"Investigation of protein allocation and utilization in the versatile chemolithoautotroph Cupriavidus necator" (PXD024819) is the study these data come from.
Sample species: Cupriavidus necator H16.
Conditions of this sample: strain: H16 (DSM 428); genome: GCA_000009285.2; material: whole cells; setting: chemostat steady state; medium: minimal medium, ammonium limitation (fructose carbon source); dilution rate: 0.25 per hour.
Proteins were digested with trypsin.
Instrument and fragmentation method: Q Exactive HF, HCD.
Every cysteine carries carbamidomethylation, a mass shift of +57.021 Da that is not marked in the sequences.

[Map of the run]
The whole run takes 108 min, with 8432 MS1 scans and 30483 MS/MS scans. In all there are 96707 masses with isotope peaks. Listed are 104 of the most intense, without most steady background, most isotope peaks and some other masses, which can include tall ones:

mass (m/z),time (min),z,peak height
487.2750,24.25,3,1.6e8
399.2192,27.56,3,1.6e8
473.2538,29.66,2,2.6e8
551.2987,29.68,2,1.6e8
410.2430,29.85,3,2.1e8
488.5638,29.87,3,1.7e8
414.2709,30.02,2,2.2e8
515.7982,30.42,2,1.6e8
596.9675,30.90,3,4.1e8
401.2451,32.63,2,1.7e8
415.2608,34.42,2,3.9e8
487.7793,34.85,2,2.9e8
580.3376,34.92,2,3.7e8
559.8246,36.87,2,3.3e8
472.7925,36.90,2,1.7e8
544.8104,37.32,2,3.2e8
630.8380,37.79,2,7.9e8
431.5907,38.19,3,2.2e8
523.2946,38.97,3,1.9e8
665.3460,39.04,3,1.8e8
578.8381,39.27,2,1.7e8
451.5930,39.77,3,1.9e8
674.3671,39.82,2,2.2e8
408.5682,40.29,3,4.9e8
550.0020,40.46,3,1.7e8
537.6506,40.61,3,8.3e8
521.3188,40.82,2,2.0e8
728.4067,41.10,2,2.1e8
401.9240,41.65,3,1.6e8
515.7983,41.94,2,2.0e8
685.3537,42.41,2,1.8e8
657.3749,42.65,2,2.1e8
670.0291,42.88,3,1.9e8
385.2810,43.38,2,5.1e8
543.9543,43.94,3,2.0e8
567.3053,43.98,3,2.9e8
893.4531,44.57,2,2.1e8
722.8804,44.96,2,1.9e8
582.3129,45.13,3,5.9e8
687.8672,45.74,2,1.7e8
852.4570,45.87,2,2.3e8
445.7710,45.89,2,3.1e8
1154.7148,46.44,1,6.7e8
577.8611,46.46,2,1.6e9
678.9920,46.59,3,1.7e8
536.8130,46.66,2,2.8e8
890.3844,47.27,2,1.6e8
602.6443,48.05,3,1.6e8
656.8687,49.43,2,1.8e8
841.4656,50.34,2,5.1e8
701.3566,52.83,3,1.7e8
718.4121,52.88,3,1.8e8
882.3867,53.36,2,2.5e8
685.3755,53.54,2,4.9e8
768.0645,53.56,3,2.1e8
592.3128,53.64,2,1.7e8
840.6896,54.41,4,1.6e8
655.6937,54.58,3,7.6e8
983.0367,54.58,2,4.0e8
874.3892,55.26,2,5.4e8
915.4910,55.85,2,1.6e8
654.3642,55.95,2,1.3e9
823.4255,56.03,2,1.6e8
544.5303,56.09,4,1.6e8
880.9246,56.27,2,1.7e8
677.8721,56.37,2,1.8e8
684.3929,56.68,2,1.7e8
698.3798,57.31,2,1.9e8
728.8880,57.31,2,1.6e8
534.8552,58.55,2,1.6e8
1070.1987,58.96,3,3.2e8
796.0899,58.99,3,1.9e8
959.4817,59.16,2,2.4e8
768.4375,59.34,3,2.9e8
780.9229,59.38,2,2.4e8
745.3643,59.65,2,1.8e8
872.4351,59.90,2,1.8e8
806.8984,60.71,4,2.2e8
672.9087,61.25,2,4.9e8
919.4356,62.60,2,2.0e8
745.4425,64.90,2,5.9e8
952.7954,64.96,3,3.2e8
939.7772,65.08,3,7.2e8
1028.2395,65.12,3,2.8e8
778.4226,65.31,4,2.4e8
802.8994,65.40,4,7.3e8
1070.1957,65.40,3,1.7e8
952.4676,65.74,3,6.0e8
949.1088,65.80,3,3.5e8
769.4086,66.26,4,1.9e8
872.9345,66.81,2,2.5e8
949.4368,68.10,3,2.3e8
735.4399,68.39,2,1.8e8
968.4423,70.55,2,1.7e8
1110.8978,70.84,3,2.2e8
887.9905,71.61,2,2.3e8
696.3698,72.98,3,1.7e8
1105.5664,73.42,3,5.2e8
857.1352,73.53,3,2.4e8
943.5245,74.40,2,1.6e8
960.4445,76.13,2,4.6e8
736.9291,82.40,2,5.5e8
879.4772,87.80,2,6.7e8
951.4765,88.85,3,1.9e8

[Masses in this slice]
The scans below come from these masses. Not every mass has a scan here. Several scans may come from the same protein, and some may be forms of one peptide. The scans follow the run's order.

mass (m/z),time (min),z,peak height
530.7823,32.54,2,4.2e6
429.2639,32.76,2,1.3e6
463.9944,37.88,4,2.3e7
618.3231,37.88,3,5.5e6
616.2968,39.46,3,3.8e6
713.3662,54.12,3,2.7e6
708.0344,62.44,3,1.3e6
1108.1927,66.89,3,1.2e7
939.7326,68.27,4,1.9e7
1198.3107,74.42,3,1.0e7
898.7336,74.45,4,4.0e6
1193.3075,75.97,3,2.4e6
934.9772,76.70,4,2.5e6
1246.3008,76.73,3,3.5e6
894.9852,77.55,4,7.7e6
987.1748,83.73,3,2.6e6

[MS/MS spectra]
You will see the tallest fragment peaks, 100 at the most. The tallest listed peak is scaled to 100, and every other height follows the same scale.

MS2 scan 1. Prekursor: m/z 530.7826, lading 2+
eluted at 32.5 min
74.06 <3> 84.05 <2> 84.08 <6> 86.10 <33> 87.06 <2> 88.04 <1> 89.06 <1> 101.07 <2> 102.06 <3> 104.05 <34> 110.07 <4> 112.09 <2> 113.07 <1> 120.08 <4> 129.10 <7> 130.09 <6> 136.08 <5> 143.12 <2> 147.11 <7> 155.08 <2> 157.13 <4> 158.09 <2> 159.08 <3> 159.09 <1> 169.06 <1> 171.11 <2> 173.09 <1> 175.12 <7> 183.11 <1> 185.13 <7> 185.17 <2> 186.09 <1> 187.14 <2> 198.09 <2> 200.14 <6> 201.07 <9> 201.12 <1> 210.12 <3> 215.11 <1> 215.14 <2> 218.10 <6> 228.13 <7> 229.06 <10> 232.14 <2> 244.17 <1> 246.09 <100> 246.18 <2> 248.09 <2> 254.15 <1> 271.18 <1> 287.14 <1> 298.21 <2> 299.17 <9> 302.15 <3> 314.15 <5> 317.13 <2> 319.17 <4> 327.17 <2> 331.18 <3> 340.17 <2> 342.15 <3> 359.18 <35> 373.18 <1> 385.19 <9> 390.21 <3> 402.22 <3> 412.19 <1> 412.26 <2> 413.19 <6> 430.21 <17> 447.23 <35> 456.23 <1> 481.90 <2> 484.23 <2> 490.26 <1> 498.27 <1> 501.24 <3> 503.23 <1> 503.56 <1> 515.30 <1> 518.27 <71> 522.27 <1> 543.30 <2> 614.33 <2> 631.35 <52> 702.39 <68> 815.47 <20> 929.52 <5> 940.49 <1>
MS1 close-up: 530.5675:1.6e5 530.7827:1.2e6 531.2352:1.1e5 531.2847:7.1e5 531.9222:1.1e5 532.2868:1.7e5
Peak labels: 86.10 imm(L/I) | 87.06 imm(N) | 104.05 imm(M) | 112.09 imm(R-NH3) | 157.13 internal IA-CO | 158.09 y1-NH3 | 159.08 internal AS | 175.12 y1 | 185.13 internal IA | 200.14 internal NI-CO | 215.11 y2-NH3 | 218.10 a2 | 228.13 internal NI | 229.06 b2-NH3 | 232.14 y2 | 246.09 b2 | 287.14 internal AGAS | 298.21 internal IAI | 299.17 internal NIA | 302.15 y3-NH3 | 319.17 y3 | 331.18 a3 | 342.15 b3-NH3 | 359.18 b3 | 373.18 y4-NH3 | 390.21 y4 | 402.22 a4 | 412.26 internal NIAI | 413.19 b4-NH3 | 430.21 b4 | 447.23 y5 | 501.24 y6-NH3 | 515.30 a5 | 518.27 y6 | 522.27 precursor-NH3^2+ | 543.30 b5 | 614.33 b6 | 631.35 y7 | 702.39 y8 | 815.47 y9 | 929.52 y10
Putative IDs:
1. MNIAIAGASGR	0.99
Source protein: 4-hydroxy-tetrahydrodipicolinate reductase (dapB, Q0K705)

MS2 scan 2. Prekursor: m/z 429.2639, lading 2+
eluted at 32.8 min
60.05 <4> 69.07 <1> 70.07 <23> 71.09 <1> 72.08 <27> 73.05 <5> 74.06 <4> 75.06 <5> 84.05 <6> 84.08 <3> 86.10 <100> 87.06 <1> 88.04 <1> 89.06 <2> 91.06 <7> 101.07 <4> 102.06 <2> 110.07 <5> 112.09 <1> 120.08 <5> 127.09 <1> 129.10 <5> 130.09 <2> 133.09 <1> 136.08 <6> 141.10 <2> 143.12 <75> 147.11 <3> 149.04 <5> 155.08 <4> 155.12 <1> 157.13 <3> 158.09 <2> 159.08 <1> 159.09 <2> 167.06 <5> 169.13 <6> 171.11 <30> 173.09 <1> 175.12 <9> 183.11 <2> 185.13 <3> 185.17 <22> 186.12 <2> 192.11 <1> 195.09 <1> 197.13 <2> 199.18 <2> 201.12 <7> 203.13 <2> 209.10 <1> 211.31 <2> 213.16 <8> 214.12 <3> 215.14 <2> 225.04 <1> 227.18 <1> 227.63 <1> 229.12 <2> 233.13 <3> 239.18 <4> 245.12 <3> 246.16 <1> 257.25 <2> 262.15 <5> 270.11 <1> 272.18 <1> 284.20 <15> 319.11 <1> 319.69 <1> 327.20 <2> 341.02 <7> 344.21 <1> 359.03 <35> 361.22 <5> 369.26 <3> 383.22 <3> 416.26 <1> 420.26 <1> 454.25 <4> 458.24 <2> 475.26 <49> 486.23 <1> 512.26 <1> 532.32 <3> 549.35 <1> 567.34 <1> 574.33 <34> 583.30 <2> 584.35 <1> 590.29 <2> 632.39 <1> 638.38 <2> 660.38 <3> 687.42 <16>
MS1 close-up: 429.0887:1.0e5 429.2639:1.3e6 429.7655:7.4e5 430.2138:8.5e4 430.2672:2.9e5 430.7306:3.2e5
Peak labels: 60.05 imm(S) | 72.08 imm(V) | 86.10 imm(L/I) | 87.06 imm(N) | 112.09 imm(R-NH3) | 143.12 a2 | 158.09 y1-NH3 | 171.11 b2 | 175.12 y1 | 185.17 internal LV-CO | 186.12 internal VN-CO | 199.18 internal IL-CO | 213.16 internal LV | 214.12 internal VN | 227.18 internal IL | 245.12 y2-NH3 | 262.15 y2 | 284.20 b3 | 327.20 internal LVN | 344.21 y6^2+ | 361.22 y3 | 420.26 precursor-H2O^2+ | 458.24 y4-NH3 | 475.26 y4 | 574.33 y5 | 687.42 y6
Putative IDs:
1. GILVNVSR	0.99
Source protein: 2-hydroxyacid dehydrogenase (H16_A0679, Q0KDU4)

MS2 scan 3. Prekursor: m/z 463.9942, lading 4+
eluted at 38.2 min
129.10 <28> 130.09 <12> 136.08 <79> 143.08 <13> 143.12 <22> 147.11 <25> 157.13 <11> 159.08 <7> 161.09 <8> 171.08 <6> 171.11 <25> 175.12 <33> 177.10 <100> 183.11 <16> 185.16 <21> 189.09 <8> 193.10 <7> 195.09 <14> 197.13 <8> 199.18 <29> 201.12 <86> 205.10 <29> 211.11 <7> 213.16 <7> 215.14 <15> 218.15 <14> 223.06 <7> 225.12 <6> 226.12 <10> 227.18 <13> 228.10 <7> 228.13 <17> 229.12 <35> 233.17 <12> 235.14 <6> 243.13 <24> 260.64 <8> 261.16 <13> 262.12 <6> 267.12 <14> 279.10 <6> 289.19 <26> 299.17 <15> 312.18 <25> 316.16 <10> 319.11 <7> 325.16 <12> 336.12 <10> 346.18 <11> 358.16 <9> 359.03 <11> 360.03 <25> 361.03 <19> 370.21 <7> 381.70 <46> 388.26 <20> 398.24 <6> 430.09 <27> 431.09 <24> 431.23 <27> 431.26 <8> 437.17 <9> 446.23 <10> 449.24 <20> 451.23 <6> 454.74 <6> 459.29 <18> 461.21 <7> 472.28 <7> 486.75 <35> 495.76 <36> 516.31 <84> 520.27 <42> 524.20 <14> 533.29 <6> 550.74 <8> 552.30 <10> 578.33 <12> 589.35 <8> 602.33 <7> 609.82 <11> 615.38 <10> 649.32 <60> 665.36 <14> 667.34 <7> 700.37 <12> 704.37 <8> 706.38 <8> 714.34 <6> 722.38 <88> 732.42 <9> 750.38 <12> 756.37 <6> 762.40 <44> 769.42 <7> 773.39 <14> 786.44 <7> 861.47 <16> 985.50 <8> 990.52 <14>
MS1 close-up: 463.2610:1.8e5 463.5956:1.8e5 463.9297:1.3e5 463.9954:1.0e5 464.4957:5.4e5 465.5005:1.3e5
Peak labels: 136.08 imm(Y) | 175.12 y1 | 199.18 a2 | 225.12 y3^2+ | 227.18 b2 | 260.64 y4^2+ | 312.18 y2 | 316.16 y5-H2O^2+ | 325.16 y5^2+ | 336.12 internal GYD | 358.16 internal DIE | 381.70 y6^2+ | 431.23 y7^2+ | 437.17 internal TGYD | 449.24 y3 | 451.23 internal IEAH | 472.28 b5 | 486.75 y8-H2O^2+ | 495.76 y8^2+ | 520.27 y4 | 552.30 y9^2+ | 609.82 y10^2+ | 649.32 y5 | 762.40 y6 | 861.47 y7 | 990.52 y8
Putative IDs:
1. LLSTGYDIEVIEAHHR	0.99
Source protein: 4-hydroxy-tetrahydrodipicolinate reductase (dapB, Q0K705)

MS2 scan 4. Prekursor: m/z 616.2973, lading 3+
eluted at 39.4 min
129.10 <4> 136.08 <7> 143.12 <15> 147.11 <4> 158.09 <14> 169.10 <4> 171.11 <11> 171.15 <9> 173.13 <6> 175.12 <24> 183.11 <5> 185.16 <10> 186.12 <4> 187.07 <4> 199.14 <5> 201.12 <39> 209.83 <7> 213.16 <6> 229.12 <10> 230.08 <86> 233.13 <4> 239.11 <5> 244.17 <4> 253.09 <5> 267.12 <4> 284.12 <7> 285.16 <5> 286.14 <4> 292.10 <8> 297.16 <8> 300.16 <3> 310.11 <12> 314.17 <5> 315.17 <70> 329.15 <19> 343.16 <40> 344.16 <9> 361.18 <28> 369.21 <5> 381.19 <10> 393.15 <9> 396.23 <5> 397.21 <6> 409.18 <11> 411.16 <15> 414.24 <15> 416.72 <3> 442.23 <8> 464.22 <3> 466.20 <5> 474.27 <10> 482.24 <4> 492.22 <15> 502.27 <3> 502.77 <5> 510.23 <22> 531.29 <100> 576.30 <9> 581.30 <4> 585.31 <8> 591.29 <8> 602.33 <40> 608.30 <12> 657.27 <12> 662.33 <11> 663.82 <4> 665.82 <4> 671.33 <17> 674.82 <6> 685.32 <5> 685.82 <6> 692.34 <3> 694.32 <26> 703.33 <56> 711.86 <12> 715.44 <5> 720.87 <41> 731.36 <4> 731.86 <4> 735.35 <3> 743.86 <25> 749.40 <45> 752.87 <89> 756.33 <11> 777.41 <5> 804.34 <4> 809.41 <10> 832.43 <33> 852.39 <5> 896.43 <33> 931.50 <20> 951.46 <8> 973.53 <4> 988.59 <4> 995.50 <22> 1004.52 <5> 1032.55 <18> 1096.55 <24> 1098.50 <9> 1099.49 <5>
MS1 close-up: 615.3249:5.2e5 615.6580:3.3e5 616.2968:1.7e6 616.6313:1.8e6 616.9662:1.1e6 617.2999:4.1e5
Peak labels: 143.12 internal GI-CO | 158.09 y1-NH3 | 171.11 internal GI | 173.13 internal TV-CO | 175.12 y1 | 183.11 internal TV-H2O | 185.16 internal IV-CO | 187.07 internal GE | 201.12 internal TV | 213.16 internal IV | 229.12 internal DI | 230.08 b3 | 239.11 internal HT | 253.09 internal DH | 286.14 internal GDI | 300.16 internal IGE | 310.11 internal GDH | 315.17 a4 | 343.16 b4 | 344.16 y3-NH3 | 361.18 y3 | 409.18 internal VGDH | 411.16 internal GDHT | 414.24 a5 | 442.23 b5 | 474.27 y4 | 531.29 y5 | 602.33 y6 | 608.30 y11-H2O^2+ | 665.82 y12-H2O^2+ | 671.33 y13-CH4SO^2+ | 674.82 y12^2+ | 694.32 y13-H2O^2+ | 703.33 y13^2+ | 720.87 y14-CH4SO^2+ | 743.86 b15^2+ | 749.40 y7 | 752.87 y14^2+ | 777.41 y15-CH4SO^2+ | 809.41 y15^2+ | 832.43 y8-CH4SO | 852.39 b9 | 896.43 y8 | 931.50 y9-CH4SO | 951.46 b10 | 995.50 y9 | 1032.55 y10-CH4SO | 1096.55 y10 | 1098.50 b11
Putative IDs:
1. GGDIVGDHTVM(ox)FAGIGER	0.99
Source protein: 4-hydroxy-tetrahydrodipicolinate reductase (dapB, Q0K705)

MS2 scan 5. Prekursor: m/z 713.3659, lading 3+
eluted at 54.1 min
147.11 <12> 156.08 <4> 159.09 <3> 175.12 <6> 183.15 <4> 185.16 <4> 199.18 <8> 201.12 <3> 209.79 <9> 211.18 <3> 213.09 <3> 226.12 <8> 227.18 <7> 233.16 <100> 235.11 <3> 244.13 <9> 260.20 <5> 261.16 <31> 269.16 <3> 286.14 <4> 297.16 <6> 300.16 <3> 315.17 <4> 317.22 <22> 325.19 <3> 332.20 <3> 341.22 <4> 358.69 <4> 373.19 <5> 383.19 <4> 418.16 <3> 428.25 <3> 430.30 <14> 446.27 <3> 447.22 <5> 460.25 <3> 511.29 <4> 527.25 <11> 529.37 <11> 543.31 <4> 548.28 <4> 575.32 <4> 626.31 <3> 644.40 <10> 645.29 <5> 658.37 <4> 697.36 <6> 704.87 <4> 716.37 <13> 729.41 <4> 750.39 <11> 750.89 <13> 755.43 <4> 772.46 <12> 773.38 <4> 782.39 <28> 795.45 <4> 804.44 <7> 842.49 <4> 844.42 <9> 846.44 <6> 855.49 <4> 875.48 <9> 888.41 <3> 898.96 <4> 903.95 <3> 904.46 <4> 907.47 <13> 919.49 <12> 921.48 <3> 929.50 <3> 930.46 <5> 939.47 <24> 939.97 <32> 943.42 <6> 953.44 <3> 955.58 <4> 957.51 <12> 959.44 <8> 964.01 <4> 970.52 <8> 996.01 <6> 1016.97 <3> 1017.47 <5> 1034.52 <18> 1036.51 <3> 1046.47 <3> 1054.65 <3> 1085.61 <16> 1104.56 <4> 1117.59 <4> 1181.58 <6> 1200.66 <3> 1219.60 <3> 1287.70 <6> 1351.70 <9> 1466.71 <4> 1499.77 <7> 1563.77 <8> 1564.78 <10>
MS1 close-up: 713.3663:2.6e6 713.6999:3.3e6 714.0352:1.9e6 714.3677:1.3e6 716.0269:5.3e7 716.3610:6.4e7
Peak labels: 147.11 y1 | 213.09 internal PN(deam) | 233.16 a2 | 244.13 internal DK | 260.20 y2 | 261.16 b2 | 286.14 internal N(deam)GL | 300.16 internal LAD | 315.17 internal ADK | 317.22 y3 | 332.20 b3 | 383.19 internal PN(deam)GL | 428.25 y8-CH4SO^2+ | 430.30 y4 | 447.22 b4 | 460.25 y8^2+ | 529.37 y5 | 575.32 b5 | 644.40 y6 | 645.29 internal PN(deam)GLFD | 750.39 y14-CH4SO^2+ | 750.89 y14-CH4SO^2+ 13C | 755.43 y7-NH3 | 772.46 y7 | 773.38 y14-H2O^2+ | 782.39 y14^2+ | 844.42 b8 | 846.44 y15^2+ | 855.49 y8-CH4SO | 903.95 y16^2+ | 904.46 y16^2+ 13C | 907.47 y17-CH4SO^2+ | 919.49 y8 | 929.50 a9 | 930.46 y17-H2O^2+ | 939.47 y17^2+ | 939.97 y17^2+ 13C | 957.51 b9 | 964.01 y18-CH4SO^2+ | 970.52 y9-CH4SO | 996.01 y18^2+ | 1034.52 y9 | 1104.56 b10 | 1117.59 y10-CH4SO | 1181.58 y10 | 1219.60 b11 | 1287.70 y12-CH4SO | 1351.70 y12 | 1466.71 y13 | 1499.77 y14-CH4SO | 1563.77 y14 | 1564.78 y14 13C
Putative IDs:
1. FLADKPN(deam)GLFDM(ox)QDVLGLK	0.98
Source protein: 4-hydroxy-tetrahydrodipicolinate reductase (dapB, Q0K705)

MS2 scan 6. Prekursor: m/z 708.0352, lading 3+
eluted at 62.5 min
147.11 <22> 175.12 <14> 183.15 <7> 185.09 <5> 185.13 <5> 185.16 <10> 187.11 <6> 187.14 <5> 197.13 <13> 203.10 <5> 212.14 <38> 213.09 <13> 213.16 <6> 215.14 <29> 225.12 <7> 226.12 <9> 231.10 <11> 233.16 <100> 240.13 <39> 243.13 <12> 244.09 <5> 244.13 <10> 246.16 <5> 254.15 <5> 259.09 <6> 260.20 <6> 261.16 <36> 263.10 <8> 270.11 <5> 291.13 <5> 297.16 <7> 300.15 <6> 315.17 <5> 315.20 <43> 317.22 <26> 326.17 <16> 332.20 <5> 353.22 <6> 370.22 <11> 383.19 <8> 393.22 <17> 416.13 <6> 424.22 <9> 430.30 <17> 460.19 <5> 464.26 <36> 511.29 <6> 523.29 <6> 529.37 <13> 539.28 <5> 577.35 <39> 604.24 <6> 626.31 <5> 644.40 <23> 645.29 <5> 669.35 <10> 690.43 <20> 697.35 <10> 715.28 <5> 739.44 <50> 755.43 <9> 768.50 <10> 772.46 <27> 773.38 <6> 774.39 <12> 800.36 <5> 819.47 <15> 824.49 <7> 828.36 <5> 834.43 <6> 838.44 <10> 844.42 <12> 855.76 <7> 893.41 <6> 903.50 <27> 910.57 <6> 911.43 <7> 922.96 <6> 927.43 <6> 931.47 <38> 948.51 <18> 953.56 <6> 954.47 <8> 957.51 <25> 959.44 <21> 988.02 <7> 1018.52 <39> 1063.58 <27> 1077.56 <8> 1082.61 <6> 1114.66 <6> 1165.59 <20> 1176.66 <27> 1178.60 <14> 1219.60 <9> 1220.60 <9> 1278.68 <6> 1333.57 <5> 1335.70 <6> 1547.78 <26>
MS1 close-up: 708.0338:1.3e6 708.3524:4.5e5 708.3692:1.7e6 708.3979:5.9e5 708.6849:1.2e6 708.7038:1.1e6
Against scan 5, the neutral mass is about 15.99 Da lighter. Shared peaks include scan 5's b11, y1, y2, y3, y4, y5, y6 and y7. Moved by the same mass: that scan's y8 to 903.50, y9 to 1018.52, y10 to 1165.59, y12 to 1335.70, y14 to 1547.78.
Peak labels: 147.11 y1 | 233.16 a2 | 260.20 y2 | 261.16 b2 | 270.11 internal PN(deam)G | 300.15 internal LAD | 315.17 internal ADK | 317.22 y3 | 332.20 b3 | 383.19 internal PN(deam)GL | 430.30 y4 | 529.37 y5 | 644.40 y6 | 645.29 internal PN(deam)GLFD | 755.43 y7-NH3 | 772.46 y7 | 774.39 y14^2+ | 838.44 y15^2+ | 844.42 b8 | 903.50 y8 | 931.47 y17^2+ | 957.51 b9 | 988.02 y18^2+ | 1018.52 y9 | 1165.59 y10 | 1219.60 b11 | 1220.60 b11 13C | 1278.68 y11 | 1335.70 y12 | 1547.78 y14
Putative IDs:
1. FLADKPN(deam)GLFDMQDVLGLK	0.95
Source protein: 4-hydroxy-tetrahydrodipicolinate reductase (dapB, Q0K705)

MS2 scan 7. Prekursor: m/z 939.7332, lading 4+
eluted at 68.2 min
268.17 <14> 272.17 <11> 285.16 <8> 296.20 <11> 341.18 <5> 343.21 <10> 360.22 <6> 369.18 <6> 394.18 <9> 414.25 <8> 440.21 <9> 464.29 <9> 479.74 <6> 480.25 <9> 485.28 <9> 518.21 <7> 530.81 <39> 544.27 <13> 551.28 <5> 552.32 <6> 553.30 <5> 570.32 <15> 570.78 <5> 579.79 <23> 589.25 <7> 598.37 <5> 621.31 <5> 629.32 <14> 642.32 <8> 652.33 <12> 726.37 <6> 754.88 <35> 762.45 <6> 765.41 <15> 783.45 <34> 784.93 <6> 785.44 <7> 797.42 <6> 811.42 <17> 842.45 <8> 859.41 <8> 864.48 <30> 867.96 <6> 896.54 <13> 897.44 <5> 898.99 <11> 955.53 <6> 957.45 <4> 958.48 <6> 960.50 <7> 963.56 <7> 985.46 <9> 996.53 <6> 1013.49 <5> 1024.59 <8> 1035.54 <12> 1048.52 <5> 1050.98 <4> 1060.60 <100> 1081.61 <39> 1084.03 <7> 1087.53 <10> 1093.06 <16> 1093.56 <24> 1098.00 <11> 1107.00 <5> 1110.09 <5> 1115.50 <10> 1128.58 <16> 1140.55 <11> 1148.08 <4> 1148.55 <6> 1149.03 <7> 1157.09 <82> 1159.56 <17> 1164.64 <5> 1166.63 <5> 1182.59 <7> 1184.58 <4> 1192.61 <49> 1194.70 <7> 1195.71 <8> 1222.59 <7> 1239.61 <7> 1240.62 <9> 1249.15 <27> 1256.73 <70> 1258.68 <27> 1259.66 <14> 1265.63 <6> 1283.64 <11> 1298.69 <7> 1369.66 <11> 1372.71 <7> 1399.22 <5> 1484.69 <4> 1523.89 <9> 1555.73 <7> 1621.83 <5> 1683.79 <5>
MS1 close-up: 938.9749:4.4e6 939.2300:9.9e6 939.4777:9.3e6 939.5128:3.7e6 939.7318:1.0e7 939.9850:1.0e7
Peak labels: 360.22 y4 | 369.18 b4-NH3 | 440.21 b5-NH3 | 552.32 b6-H2O | 553.30 b6-NH3 | 570.32 b6 | 784.93 y15^2+ | 785.44 y15^2+ 13C | 842.45 y16^2+ | 859.41 b9 | 864.48 y9-NH3 | 898.99 y17^2+ | 955.53 y18^2+ | 958.48 b10 | 1035.54 y19^2+ | 1087.53 b11 | 1093.06 y20^2+ | 1093.56 y20^2+ 13C | 1128.58 y21^2+ | 1140.55 b12-H2O | 1148.08 y22-H2O^2+ | 1157.09 y22^2+ | 1164.64 y12 | 1192.61 y23^2+ | 1239.61 b13-H2O | 1240.62 b13-NH3 | 1249.15 y24^2+ | 1298.69 y25^2+
Putative IDs:
1. QTGVAISSDVEAVLAGADCLIDFTRPEGTLAHVAAAK as its M+2 isotope	0.90
Source protein: 4-hydroxy-tetrahydrodipicolinate reductase (dapB, Q0K705)

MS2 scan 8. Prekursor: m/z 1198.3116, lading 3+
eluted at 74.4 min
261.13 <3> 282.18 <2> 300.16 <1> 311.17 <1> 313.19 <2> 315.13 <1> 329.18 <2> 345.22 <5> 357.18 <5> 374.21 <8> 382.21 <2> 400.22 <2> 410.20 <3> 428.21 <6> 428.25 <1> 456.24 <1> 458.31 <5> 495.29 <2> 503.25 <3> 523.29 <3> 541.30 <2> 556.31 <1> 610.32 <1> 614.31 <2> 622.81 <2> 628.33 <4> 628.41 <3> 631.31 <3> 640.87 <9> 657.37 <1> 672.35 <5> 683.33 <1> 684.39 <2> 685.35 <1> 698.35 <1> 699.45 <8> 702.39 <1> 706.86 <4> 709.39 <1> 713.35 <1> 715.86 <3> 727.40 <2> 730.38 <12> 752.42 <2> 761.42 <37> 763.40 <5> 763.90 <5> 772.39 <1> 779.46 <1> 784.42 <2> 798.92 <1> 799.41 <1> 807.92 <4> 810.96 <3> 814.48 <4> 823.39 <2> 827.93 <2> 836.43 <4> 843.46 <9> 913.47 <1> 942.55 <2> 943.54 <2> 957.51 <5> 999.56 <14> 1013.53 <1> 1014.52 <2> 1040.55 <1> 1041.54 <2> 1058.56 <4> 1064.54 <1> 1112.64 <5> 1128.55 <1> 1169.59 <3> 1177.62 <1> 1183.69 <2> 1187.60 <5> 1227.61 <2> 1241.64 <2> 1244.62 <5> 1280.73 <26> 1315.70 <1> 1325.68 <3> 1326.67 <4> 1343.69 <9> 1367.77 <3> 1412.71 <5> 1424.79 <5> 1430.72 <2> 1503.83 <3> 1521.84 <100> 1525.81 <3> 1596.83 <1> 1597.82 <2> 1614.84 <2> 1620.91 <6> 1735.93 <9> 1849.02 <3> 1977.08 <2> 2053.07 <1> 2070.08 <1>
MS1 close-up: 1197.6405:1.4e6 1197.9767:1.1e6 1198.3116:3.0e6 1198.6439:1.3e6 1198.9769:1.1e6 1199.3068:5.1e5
Peak labels: 261.13 b2 | 282.18 internal PAL | 300.16 internal ALD | 311.17 internal LNT-H2O | 313.19 internal LAGA | 315.13 internal QDA | 329.18 internal LNT | 345.22 y3 | 357.18 internal EQV | 374.21 b3 | 410.20 internal PGSPA | 428.25 internal VLNT | 458.31 y4 | 503.25 b4 | 523.29 internal PGSPAL | 628.41 y6 | 631.31 b5 | 640.87 y13^2+ | 684.39 y14^2+ | 699.45 y7 | 713.35 b6-NH3 | 730.38 b6 | 752.42 y16-H2O^2+ | 761.42 y16^2+ | 779.46 b7-CH4SO | 810.96 y17^2+ | 814.48 y8 | 843.46 b7 | 957.51 b8 | 999.56 y10 | 1040.55 b9-H2O | 1058.56 b9 | 1112.64 y11 | 1169.59 b10-H2O | 1183.69 y12 | 1187.60 b10 | 1244.62 b11 | 1280.73 y13 | 1315.70 a12 | 1325.68 b12-H2O | 1326.67 b12-NH3 | 1343.69 b12 | 1367.77 y14 | 1412.71 b13-H2O | 1424.79 y15 | 1430.72 b13 | 1503.83 y16-H2O | 1521.84 y16 | 1596.83 b15-H2O | 1597.82 b15-NH3 | 1614.84 b15 | 1620.91 y17 | 1735.93 y18 | 1849.02 y19 | 1977.08 y21 | 2070.08 b20
Putative IDs:
1. M(ox)LIEQVLNTEGVSLAGALDVPGSPALGQDAGLLLGR as its M+2 isotope	0.99
Source protein: 4-hydroxy-tetrahydrodipicolinate reductase (dapB, Q0K705)

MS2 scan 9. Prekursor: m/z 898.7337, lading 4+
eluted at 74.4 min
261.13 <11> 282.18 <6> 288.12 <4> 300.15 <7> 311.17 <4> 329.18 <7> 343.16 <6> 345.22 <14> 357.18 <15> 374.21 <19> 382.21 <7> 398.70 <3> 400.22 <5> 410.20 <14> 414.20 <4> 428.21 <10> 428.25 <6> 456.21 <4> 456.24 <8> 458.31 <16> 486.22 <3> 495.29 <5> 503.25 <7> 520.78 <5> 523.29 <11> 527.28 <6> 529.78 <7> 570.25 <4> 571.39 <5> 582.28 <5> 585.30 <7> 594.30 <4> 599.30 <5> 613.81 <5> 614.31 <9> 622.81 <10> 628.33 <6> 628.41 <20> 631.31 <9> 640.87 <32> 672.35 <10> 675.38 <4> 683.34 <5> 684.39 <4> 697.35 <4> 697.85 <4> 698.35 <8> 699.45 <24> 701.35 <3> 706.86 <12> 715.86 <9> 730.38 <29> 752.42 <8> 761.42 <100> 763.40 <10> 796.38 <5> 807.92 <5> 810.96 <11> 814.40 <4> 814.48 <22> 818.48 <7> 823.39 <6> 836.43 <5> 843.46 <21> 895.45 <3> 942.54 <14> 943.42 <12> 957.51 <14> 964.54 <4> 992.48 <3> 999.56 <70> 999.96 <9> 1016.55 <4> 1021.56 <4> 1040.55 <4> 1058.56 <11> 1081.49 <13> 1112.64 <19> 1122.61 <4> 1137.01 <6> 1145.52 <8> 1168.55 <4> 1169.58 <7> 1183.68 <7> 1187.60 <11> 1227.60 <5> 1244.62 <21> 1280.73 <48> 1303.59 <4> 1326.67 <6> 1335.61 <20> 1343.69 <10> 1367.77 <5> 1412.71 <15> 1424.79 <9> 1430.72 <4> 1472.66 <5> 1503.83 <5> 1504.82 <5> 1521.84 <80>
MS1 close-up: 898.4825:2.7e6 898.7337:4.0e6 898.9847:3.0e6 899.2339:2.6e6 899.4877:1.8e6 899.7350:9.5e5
Peak labels: 261.13 b2 | 282.18 internal PAL | 288.12 internal TEG | 300.15 internal ALD | 311.17 internal LNT-H2O | 329.18 internal LNT | 345.22 y3 | 357.18 internal EQV | 374.21 b3 | 410.20 internal PGSPA | 414.20 internal LGQD | 428.25 internal VLNT | 458.31 y4 | 503.25 b4 | 523.29 internal PGSPAL | 571.39 y5 | 628.41 y6 | 631.31 b5 | 640.87 y13^2+ | 675.38 y14-H2O^2+ | 684.39 y14^2+ | 699.45 y7 | 730.38 b6 | 752.42 y16-H2O^2+ | 761.42 y16^2+ | 810.96 y17^2+ | 814.48 y8 | 843.46 b7 | 942.54 y9 | 957.51 b8 | 999.56 y10 | 1040.55 b9-H2O | 1058.56 b9 | 1112.64 y11 | 1169.58 b10-H2O | 1183.68 y12 | 1187.60 b10 | 1227.60 b11-NH3 | 1244.62 b11 | 1280.73 y13 | 1326.67 b12-NH3 | 1343.69 b12 | 1367.77 y14 | 1412.71 b13-H2O | 1424.79 y15 | 1430.72 b13 | 1503.83 y16-H2O | 1504.82 y16-NH3 | 1521.84 y16
Putative IDs:
1. M(ox)LIEQVLNTEGVSLAGALDVPGSPALGQDAGLLLGR as its M+1 isotope	0.99
Source protein: 4-hydroxy-tetrahydrodipicolinate reductase (dapB, Q0K705)

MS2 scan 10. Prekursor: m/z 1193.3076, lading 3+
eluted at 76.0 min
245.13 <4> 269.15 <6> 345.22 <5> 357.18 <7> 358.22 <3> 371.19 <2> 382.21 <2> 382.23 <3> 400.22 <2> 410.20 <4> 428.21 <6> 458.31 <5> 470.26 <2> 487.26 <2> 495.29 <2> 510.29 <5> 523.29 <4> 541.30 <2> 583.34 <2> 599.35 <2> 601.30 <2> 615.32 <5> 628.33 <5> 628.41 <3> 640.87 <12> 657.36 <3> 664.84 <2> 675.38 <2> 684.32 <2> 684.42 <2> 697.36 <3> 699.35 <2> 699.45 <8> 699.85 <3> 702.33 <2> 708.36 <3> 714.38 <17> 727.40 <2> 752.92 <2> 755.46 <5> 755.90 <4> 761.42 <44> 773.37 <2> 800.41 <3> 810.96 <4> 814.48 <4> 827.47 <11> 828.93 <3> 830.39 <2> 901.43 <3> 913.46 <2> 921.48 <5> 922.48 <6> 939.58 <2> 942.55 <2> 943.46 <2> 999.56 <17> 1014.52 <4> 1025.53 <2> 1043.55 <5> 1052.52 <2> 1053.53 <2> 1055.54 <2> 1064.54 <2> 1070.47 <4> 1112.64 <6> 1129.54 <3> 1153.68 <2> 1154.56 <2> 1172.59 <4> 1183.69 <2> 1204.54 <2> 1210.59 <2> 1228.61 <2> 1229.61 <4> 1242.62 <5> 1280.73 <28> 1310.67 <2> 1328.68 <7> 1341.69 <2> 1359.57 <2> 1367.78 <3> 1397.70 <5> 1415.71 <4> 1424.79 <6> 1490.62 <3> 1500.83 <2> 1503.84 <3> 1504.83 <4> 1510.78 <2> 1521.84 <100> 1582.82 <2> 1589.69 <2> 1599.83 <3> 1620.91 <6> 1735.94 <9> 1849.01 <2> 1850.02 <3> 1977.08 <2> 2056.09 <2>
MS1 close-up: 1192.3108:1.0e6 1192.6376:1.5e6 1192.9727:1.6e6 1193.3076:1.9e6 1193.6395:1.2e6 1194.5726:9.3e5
Peak labels: 245.13 b2 | 345.22 y3 | 357.18 internal EQV | 358.22 b3 | 371.19 internal IEQ | 410.20 internal PGSPA | 458.31 y4 | 470.26 internal IEQV | 487.26 b4 | 523.29 internal PGSPAL | 583.34 y12-H2O^2+ | 615.32 b5 | 628.41 y6 | 640.87 y13^2+ | 675.38 y14-H2O^2+ | 697.36 b6-NH3 | 699.45 y7 | 714.38 b6 | 761.42 y16^2+ | 810.96 y17^2+ | 814.48 y8 | 827.47 b7 | 999.56 y10 | 1025.53 b9-H2O | 1043.55 b9 | 1112.64 y11 | 1172.59 b10 | 1229.61 b11 | 1280.73 y13 | 1310.67 b12-H2O | 1328.68 b12 | 1367.78 y14 | 1397.70 b13-H2O | 1415.71 b13 | 1424.79 y15 | 1503.84 y16-H2O | 1510.78 b14-H2O | 1521.84 y16 | 1599.83 b15 | 1620.91 y17 | 1735.94 y18 | 1849.01 y19 | 1850.02 y19 13C | 1977.08 y21
Putative IDs:
1. MLIEQVLN(deam)TEGVSLAGALDVPGSPALGQDAGLLLGR as its M+2 isotope	0.90
Source protein: 4-hydroxy-tetrahydrodipicolinate reductase (dapB, Q0K705)

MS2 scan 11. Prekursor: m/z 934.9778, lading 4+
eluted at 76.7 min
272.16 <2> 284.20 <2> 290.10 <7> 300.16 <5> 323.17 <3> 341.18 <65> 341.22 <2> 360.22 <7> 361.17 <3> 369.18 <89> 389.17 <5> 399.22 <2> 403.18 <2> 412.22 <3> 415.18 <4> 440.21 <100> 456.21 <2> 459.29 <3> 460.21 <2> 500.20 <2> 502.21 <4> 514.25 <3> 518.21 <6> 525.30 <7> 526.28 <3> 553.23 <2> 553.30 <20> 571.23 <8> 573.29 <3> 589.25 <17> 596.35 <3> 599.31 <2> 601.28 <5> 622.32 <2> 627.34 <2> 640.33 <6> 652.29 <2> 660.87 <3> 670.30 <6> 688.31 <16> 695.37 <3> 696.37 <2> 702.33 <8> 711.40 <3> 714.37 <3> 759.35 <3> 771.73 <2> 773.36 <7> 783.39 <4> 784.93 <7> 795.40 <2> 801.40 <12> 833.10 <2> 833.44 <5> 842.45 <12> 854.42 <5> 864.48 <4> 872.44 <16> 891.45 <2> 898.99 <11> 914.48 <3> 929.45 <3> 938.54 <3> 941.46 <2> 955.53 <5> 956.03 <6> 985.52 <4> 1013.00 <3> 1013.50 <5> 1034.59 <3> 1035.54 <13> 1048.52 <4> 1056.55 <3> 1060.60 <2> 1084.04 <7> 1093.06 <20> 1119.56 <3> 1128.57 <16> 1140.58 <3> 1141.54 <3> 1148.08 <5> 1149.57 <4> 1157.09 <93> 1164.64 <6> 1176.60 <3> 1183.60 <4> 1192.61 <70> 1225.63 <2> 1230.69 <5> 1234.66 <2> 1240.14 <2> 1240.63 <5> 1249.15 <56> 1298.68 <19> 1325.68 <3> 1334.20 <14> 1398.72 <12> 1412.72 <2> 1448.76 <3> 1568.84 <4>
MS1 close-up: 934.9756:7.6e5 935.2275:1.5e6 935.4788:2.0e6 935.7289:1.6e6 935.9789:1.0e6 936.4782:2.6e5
Peak labels: 272.16 y3-NH3 | 284.20 internal VAI | 290.10 internal SSD | 300.16 internal VEA | 341.18 a4 | 341.22 internal GVAI | 360.22 y4 | 369.18 b4 | 389.17 internal SSDV | 399.22 internal VEAV | 403.18 internal ISSD | 412.22 a5 | 415.18 internal DVEA | 440.21 b5 | 459.29 y5 | 525.30 a6 | 553.30 b6 | 596.35 y6 | 622.32 b7-H2O | 640.33 b7 | 660.87 y13^2+ | 711.40 y14^2+ | 771.73 y22^3+ | 784.93 y15^2+ | 795.40 y23^3+ | 833.10 y24^3+ | 833.44 y16-H2O^2+ | 842.45 y16^2+ | 898.99 y17^2+ | 938.54 y10 | 941.46 b10 | 955.53 y18^2+ | 956.03 y18^2+ 13C | 1035.54 y19^2+ | 1093.06 y20^2+ | 1119.56 y21-H2O^2+ | 1128.57 y21^2+ | 1141.54 b12 | 1148.08 y22-H2O^2+ | 1157.09 y22^2+ | 1164.64 y12 | 1183.60 y23-H2O^2+ | 1192.61 y23^2+ | 1240.14 y24-H2O^2+ | 1240.63 y24-NH3^2+ | 1249.15 y24^2+ | 1298.68 y25^2+ | 1325.68 y26-NH3^2+ | 1334.20 y26^2+ | 1398.72 y27^2+ | 1568.84 y15
Putative IDs:
1. (pyro)-QTGVAISSDVEAVLAGADCLIDFTRPEGTLAHVAAAK	0.99
Source protein: 4-hydroxy-tetrahydrodipicolinate reductase (dapB, Q0K705)

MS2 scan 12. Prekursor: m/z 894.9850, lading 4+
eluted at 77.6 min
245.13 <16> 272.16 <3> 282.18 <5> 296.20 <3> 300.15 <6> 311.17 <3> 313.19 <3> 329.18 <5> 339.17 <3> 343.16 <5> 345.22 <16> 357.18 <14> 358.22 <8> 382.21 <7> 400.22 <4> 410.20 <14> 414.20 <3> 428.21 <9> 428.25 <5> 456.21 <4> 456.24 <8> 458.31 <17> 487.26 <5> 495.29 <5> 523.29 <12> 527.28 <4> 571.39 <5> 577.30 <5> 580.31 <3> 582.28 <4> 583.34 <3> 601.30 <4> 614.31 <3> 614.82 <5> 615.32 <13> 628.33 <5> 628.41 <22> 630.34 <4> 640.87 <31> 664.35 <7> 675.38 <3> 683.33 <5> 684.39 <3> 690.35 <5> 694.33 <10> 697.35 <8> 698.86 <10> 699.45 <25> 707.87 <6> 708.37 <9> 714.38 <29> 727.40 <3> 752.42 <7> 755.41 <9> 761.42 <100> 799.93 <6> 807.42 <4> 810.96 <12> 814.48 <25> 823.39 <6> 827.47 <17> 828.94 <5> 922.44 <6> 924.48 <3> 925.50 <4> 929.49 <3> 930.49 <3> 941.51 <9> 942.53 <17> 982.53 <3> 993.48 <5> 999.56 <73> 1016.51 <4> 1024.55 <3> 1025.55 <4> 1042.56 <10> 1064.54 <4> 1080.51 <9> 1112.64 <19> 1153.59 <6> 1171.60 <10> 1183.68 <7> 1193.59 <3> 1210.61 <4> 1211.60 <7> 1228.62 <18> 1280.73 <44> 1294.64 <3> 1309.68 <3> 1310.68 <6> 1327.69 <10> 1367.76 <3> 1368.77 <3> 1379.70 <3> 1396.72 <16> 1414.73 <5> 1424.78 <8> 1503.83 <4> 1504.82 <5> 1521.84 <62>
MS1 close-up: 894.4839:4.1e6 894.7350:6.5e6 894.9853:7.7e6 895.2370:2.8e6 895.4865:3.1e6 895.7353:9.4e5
Peak labels: 245.13 b2 | 272.16 internal SLA | 282.18 internal PAL | 300.15 internal ALD | 311.17 internal LNT-H2O | 313.19 internal LAGA | 329.18 internal LNT | 339.17 internal PGSP | 345.22 y3 | 357.18 internal EQV | 358.22 b3 | 410.20 internal PGSPA | 414.20 internal LGQD | 428.25 internal VLNT | 458.31 y4 | 487.26 b4 | 523.29 internal PGSPAL | 571.39 y5 | 582.28 internal PALGQD | 615.32 b5 | 628.41 y6 | 640.87 y13^2+ | 675.38 y14-H2O^2+ | 684.39 y14^2+ | 697.35 b6-NH3 | 699.45 y7 | 714.38 b6 | 752.42 y16-H2O^2+ | 761.42 y16^2+ | 810.96 y17^2+ | 814.48 y8 | 827.47 b7 | 924.48 b8-NH3 | 925.50 y9-NH3 | 941.51 b8 | 942.53 y9 | 982.53 y10-NH3 | 999.56 y10 | 1024.55 y22^2+ | 1042.56 b9 | 1112.64 y11 | 1153.59 b10-H2O | 1171.60 b10 | 1183.68 y12 | 1210.61 b11-H2O | 1211.60 b11-NH3 | 1228.62 b11 | 1280.73 y13 | 1309.68 b12-H2O | 1310.68 b12-NH3 | 1327.69 b12 | 1367.76 y14 | 1368.77 y14 13C | 1396.72 b13-H2O | 1414.73 b13 | 1424.78 y15 | 1503.83 y16-H2O | 1504.82 y16-NH3 | 1521.84 y16
Putative IDs:
1. MLIEQVLNTEGVSLAGALDVPGSPALGQDAGLLLGR as its M+2 isotope	0.99
Source protein: 4-hydroxy-tetrahydrodipicolinate reductase (dapB, Q0K705)

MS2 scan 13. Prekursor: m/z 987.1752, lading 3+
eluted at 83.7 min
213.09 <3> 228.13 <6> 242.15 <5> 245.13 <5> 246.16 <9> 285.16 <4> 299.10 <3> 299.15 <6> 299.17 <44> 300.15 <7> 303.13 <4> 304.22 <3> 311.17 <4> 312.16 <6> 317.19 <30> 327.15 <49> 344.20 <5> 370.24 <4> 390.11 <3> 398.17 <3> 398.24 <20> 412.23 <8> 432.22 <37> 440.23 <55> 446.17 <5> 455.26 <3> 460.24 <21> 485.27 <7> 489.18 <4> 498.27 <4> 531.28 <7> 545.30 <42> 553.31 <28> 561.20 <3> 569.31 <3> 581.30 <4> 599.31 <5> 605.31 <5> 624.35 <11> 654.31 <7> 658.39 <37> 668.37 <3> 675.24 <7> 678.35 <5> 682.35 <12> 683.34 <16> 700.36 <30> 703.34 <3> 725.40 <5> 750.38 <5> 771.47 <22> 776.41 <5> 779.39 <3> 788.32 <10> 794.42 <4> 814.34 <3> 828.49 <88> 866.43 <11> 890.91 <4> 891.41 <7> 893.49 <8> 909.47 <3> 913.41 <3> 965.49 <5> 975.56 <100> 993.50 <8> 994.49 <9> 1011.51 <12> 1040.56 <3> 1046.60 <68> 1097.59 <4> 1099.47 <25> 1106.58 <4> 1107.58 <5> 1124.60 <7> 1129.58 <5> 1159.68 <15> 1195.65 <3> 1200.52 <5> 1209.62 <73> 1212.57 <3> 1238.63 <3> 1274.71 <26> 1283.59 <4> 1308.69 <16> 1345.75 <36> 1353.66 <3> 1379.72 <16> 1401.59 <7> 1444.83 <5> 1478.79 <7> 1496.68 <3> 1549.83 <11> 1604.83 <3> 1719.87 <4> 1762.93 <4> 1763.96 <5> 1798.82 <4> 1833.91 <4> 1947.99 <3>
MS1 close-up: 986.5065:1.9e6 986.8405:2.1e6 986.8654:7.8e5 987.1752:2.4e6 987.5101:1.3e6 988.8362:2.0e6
Peak labels: 213.09 internal PD | 228.13 internal QV | 242.15 internal IQ | 246.16 y2 | 299.17 b3 | 300.15 internal ADL | 303.13 internal SNT | 312.16 internal PDV | 317.19 y3 | 370.24 a4 | 390.11 internal NDC | 398.24 b4 | 432.22 y4 | 446.17 internal DCVA | 485.27 b5 | 489.18 internal NDCV | 545.30 y5 | 581.30 b6-H2O | 599.31 b6 | 654.31 internal PDVLND | 658.39 y6 | 682.35 b7-H2O | 683.34 b7-NH3 | 700.36 b7 | 771.47 y7 | 794.42 y15-NH3^2+ | 828.49 y8 | 965.49 y18-NH3^2+ | 975.56 y9 | 993.50 b10-H2O | 994.49 b10-NH3 | 1011.51 b10 | 1046.60 y10 | 1106.58 b11-H2O | 1107.58 b11-H2O 13C | 1124.60 b11 | 1129.58 y21^2+ | 1159.68 y11 | 1238.63 b12 | 1274.71 y12 | 1345.75 y13 | 1353.66 b13 | 1444.83 y14 | 1496.68 b14-NH3 | 1719.87 y16 | 1798.82 b17 | 1833.91 y17
Putative IDs:
1. GIQVSNTPDVLNDCVADLAFGLLLDAAR as its M+2 isotope	0.99
Source protein: 2-hydroxyacid dehydrogenase (H16_A0679, Q0KDU4)

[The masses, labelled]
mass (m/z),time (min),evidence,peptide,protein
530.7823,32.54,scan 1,MNIAIAGASGR,dapB
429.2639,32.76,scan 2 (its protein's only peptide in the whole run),GILVNVSR,2-hydroxyacid dehydrogenase (Q0KDU4) (rests on one peptide)
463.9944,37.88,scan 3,LLSTGYDIEVIEAHHR,dapB
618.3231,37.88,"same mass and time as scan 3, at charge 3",LLSTGYDIEVIEAHHR,dapB
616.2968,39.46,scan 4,GGDIVGDHTVM(ox)FAGIGER,dapB
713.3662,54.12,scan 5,FLADKPN(deam)GLFDM(ox)QDVLGLK,dapB
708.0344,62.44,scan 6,FLADKPN(deam)GLFDMQDVLGLK,dapB
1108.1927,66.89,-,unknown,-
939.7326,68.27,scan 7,QTGVAISSDVEAVLAGADCLIDFTRPEGTLAHVAAAK as its M+2 isotope,dapB
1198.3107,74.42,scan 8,M(ox)LIEQVLNTEGVSLAGALDVPGSPALGQDAGLLLGR as its M+2 isotope,dapB
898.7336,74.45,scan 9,M(ox)LIEQVLNTEGVSLAGALDVPGSPALGQDAGLLLGR as its M+1 isotope,dapB
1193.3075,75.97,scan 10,MLIEQVLN(deam)TEGVSLAGALDVPGSPALGQDAGLLLGR as its M+2 isotope,dapB
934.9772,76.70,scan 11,(pyro)-QTGVAISSDVEAVLAGADCLIDFTRPEGTLAHVAAAK,dapB
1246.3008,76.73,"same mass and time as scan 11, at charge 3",(pyro)-QTGVAISSDVEAVLAGADCLIDFTRPEGTLAHVAAAK,dapB
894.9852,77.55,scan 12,MLIEQVLNTEGVSLAGALDVPGSPALGQDAGLLLGR as its M+2 isotope,dapB
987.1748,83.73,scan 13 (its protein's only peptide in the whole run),GIQVSNTPDVLNDCVADLAFGLLLDAAR as its M+2 isotope,2-hydroxyacid dehydrogenase (Q0KDU4) (rests on one peptide)

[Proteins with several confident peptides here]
- Scans 1, 3, 4, 5, 6, 7, 8, 9, 10, 11 and 12: 6 peptides of 4-hydroxy-tetrahydrodipicolinate reductase (dapB, Q0K705). These scans cover residues 1-11, 15-87, 140-155, 207-224 and 247-265 of its 265 residues.
- Scans 2 and 13: 2 peptides of 2-hydroxyacid dehydrogenase (H16_A0679, Q0KDU4). These scans cover residues 90-117 and 225-232 of its 313 residues.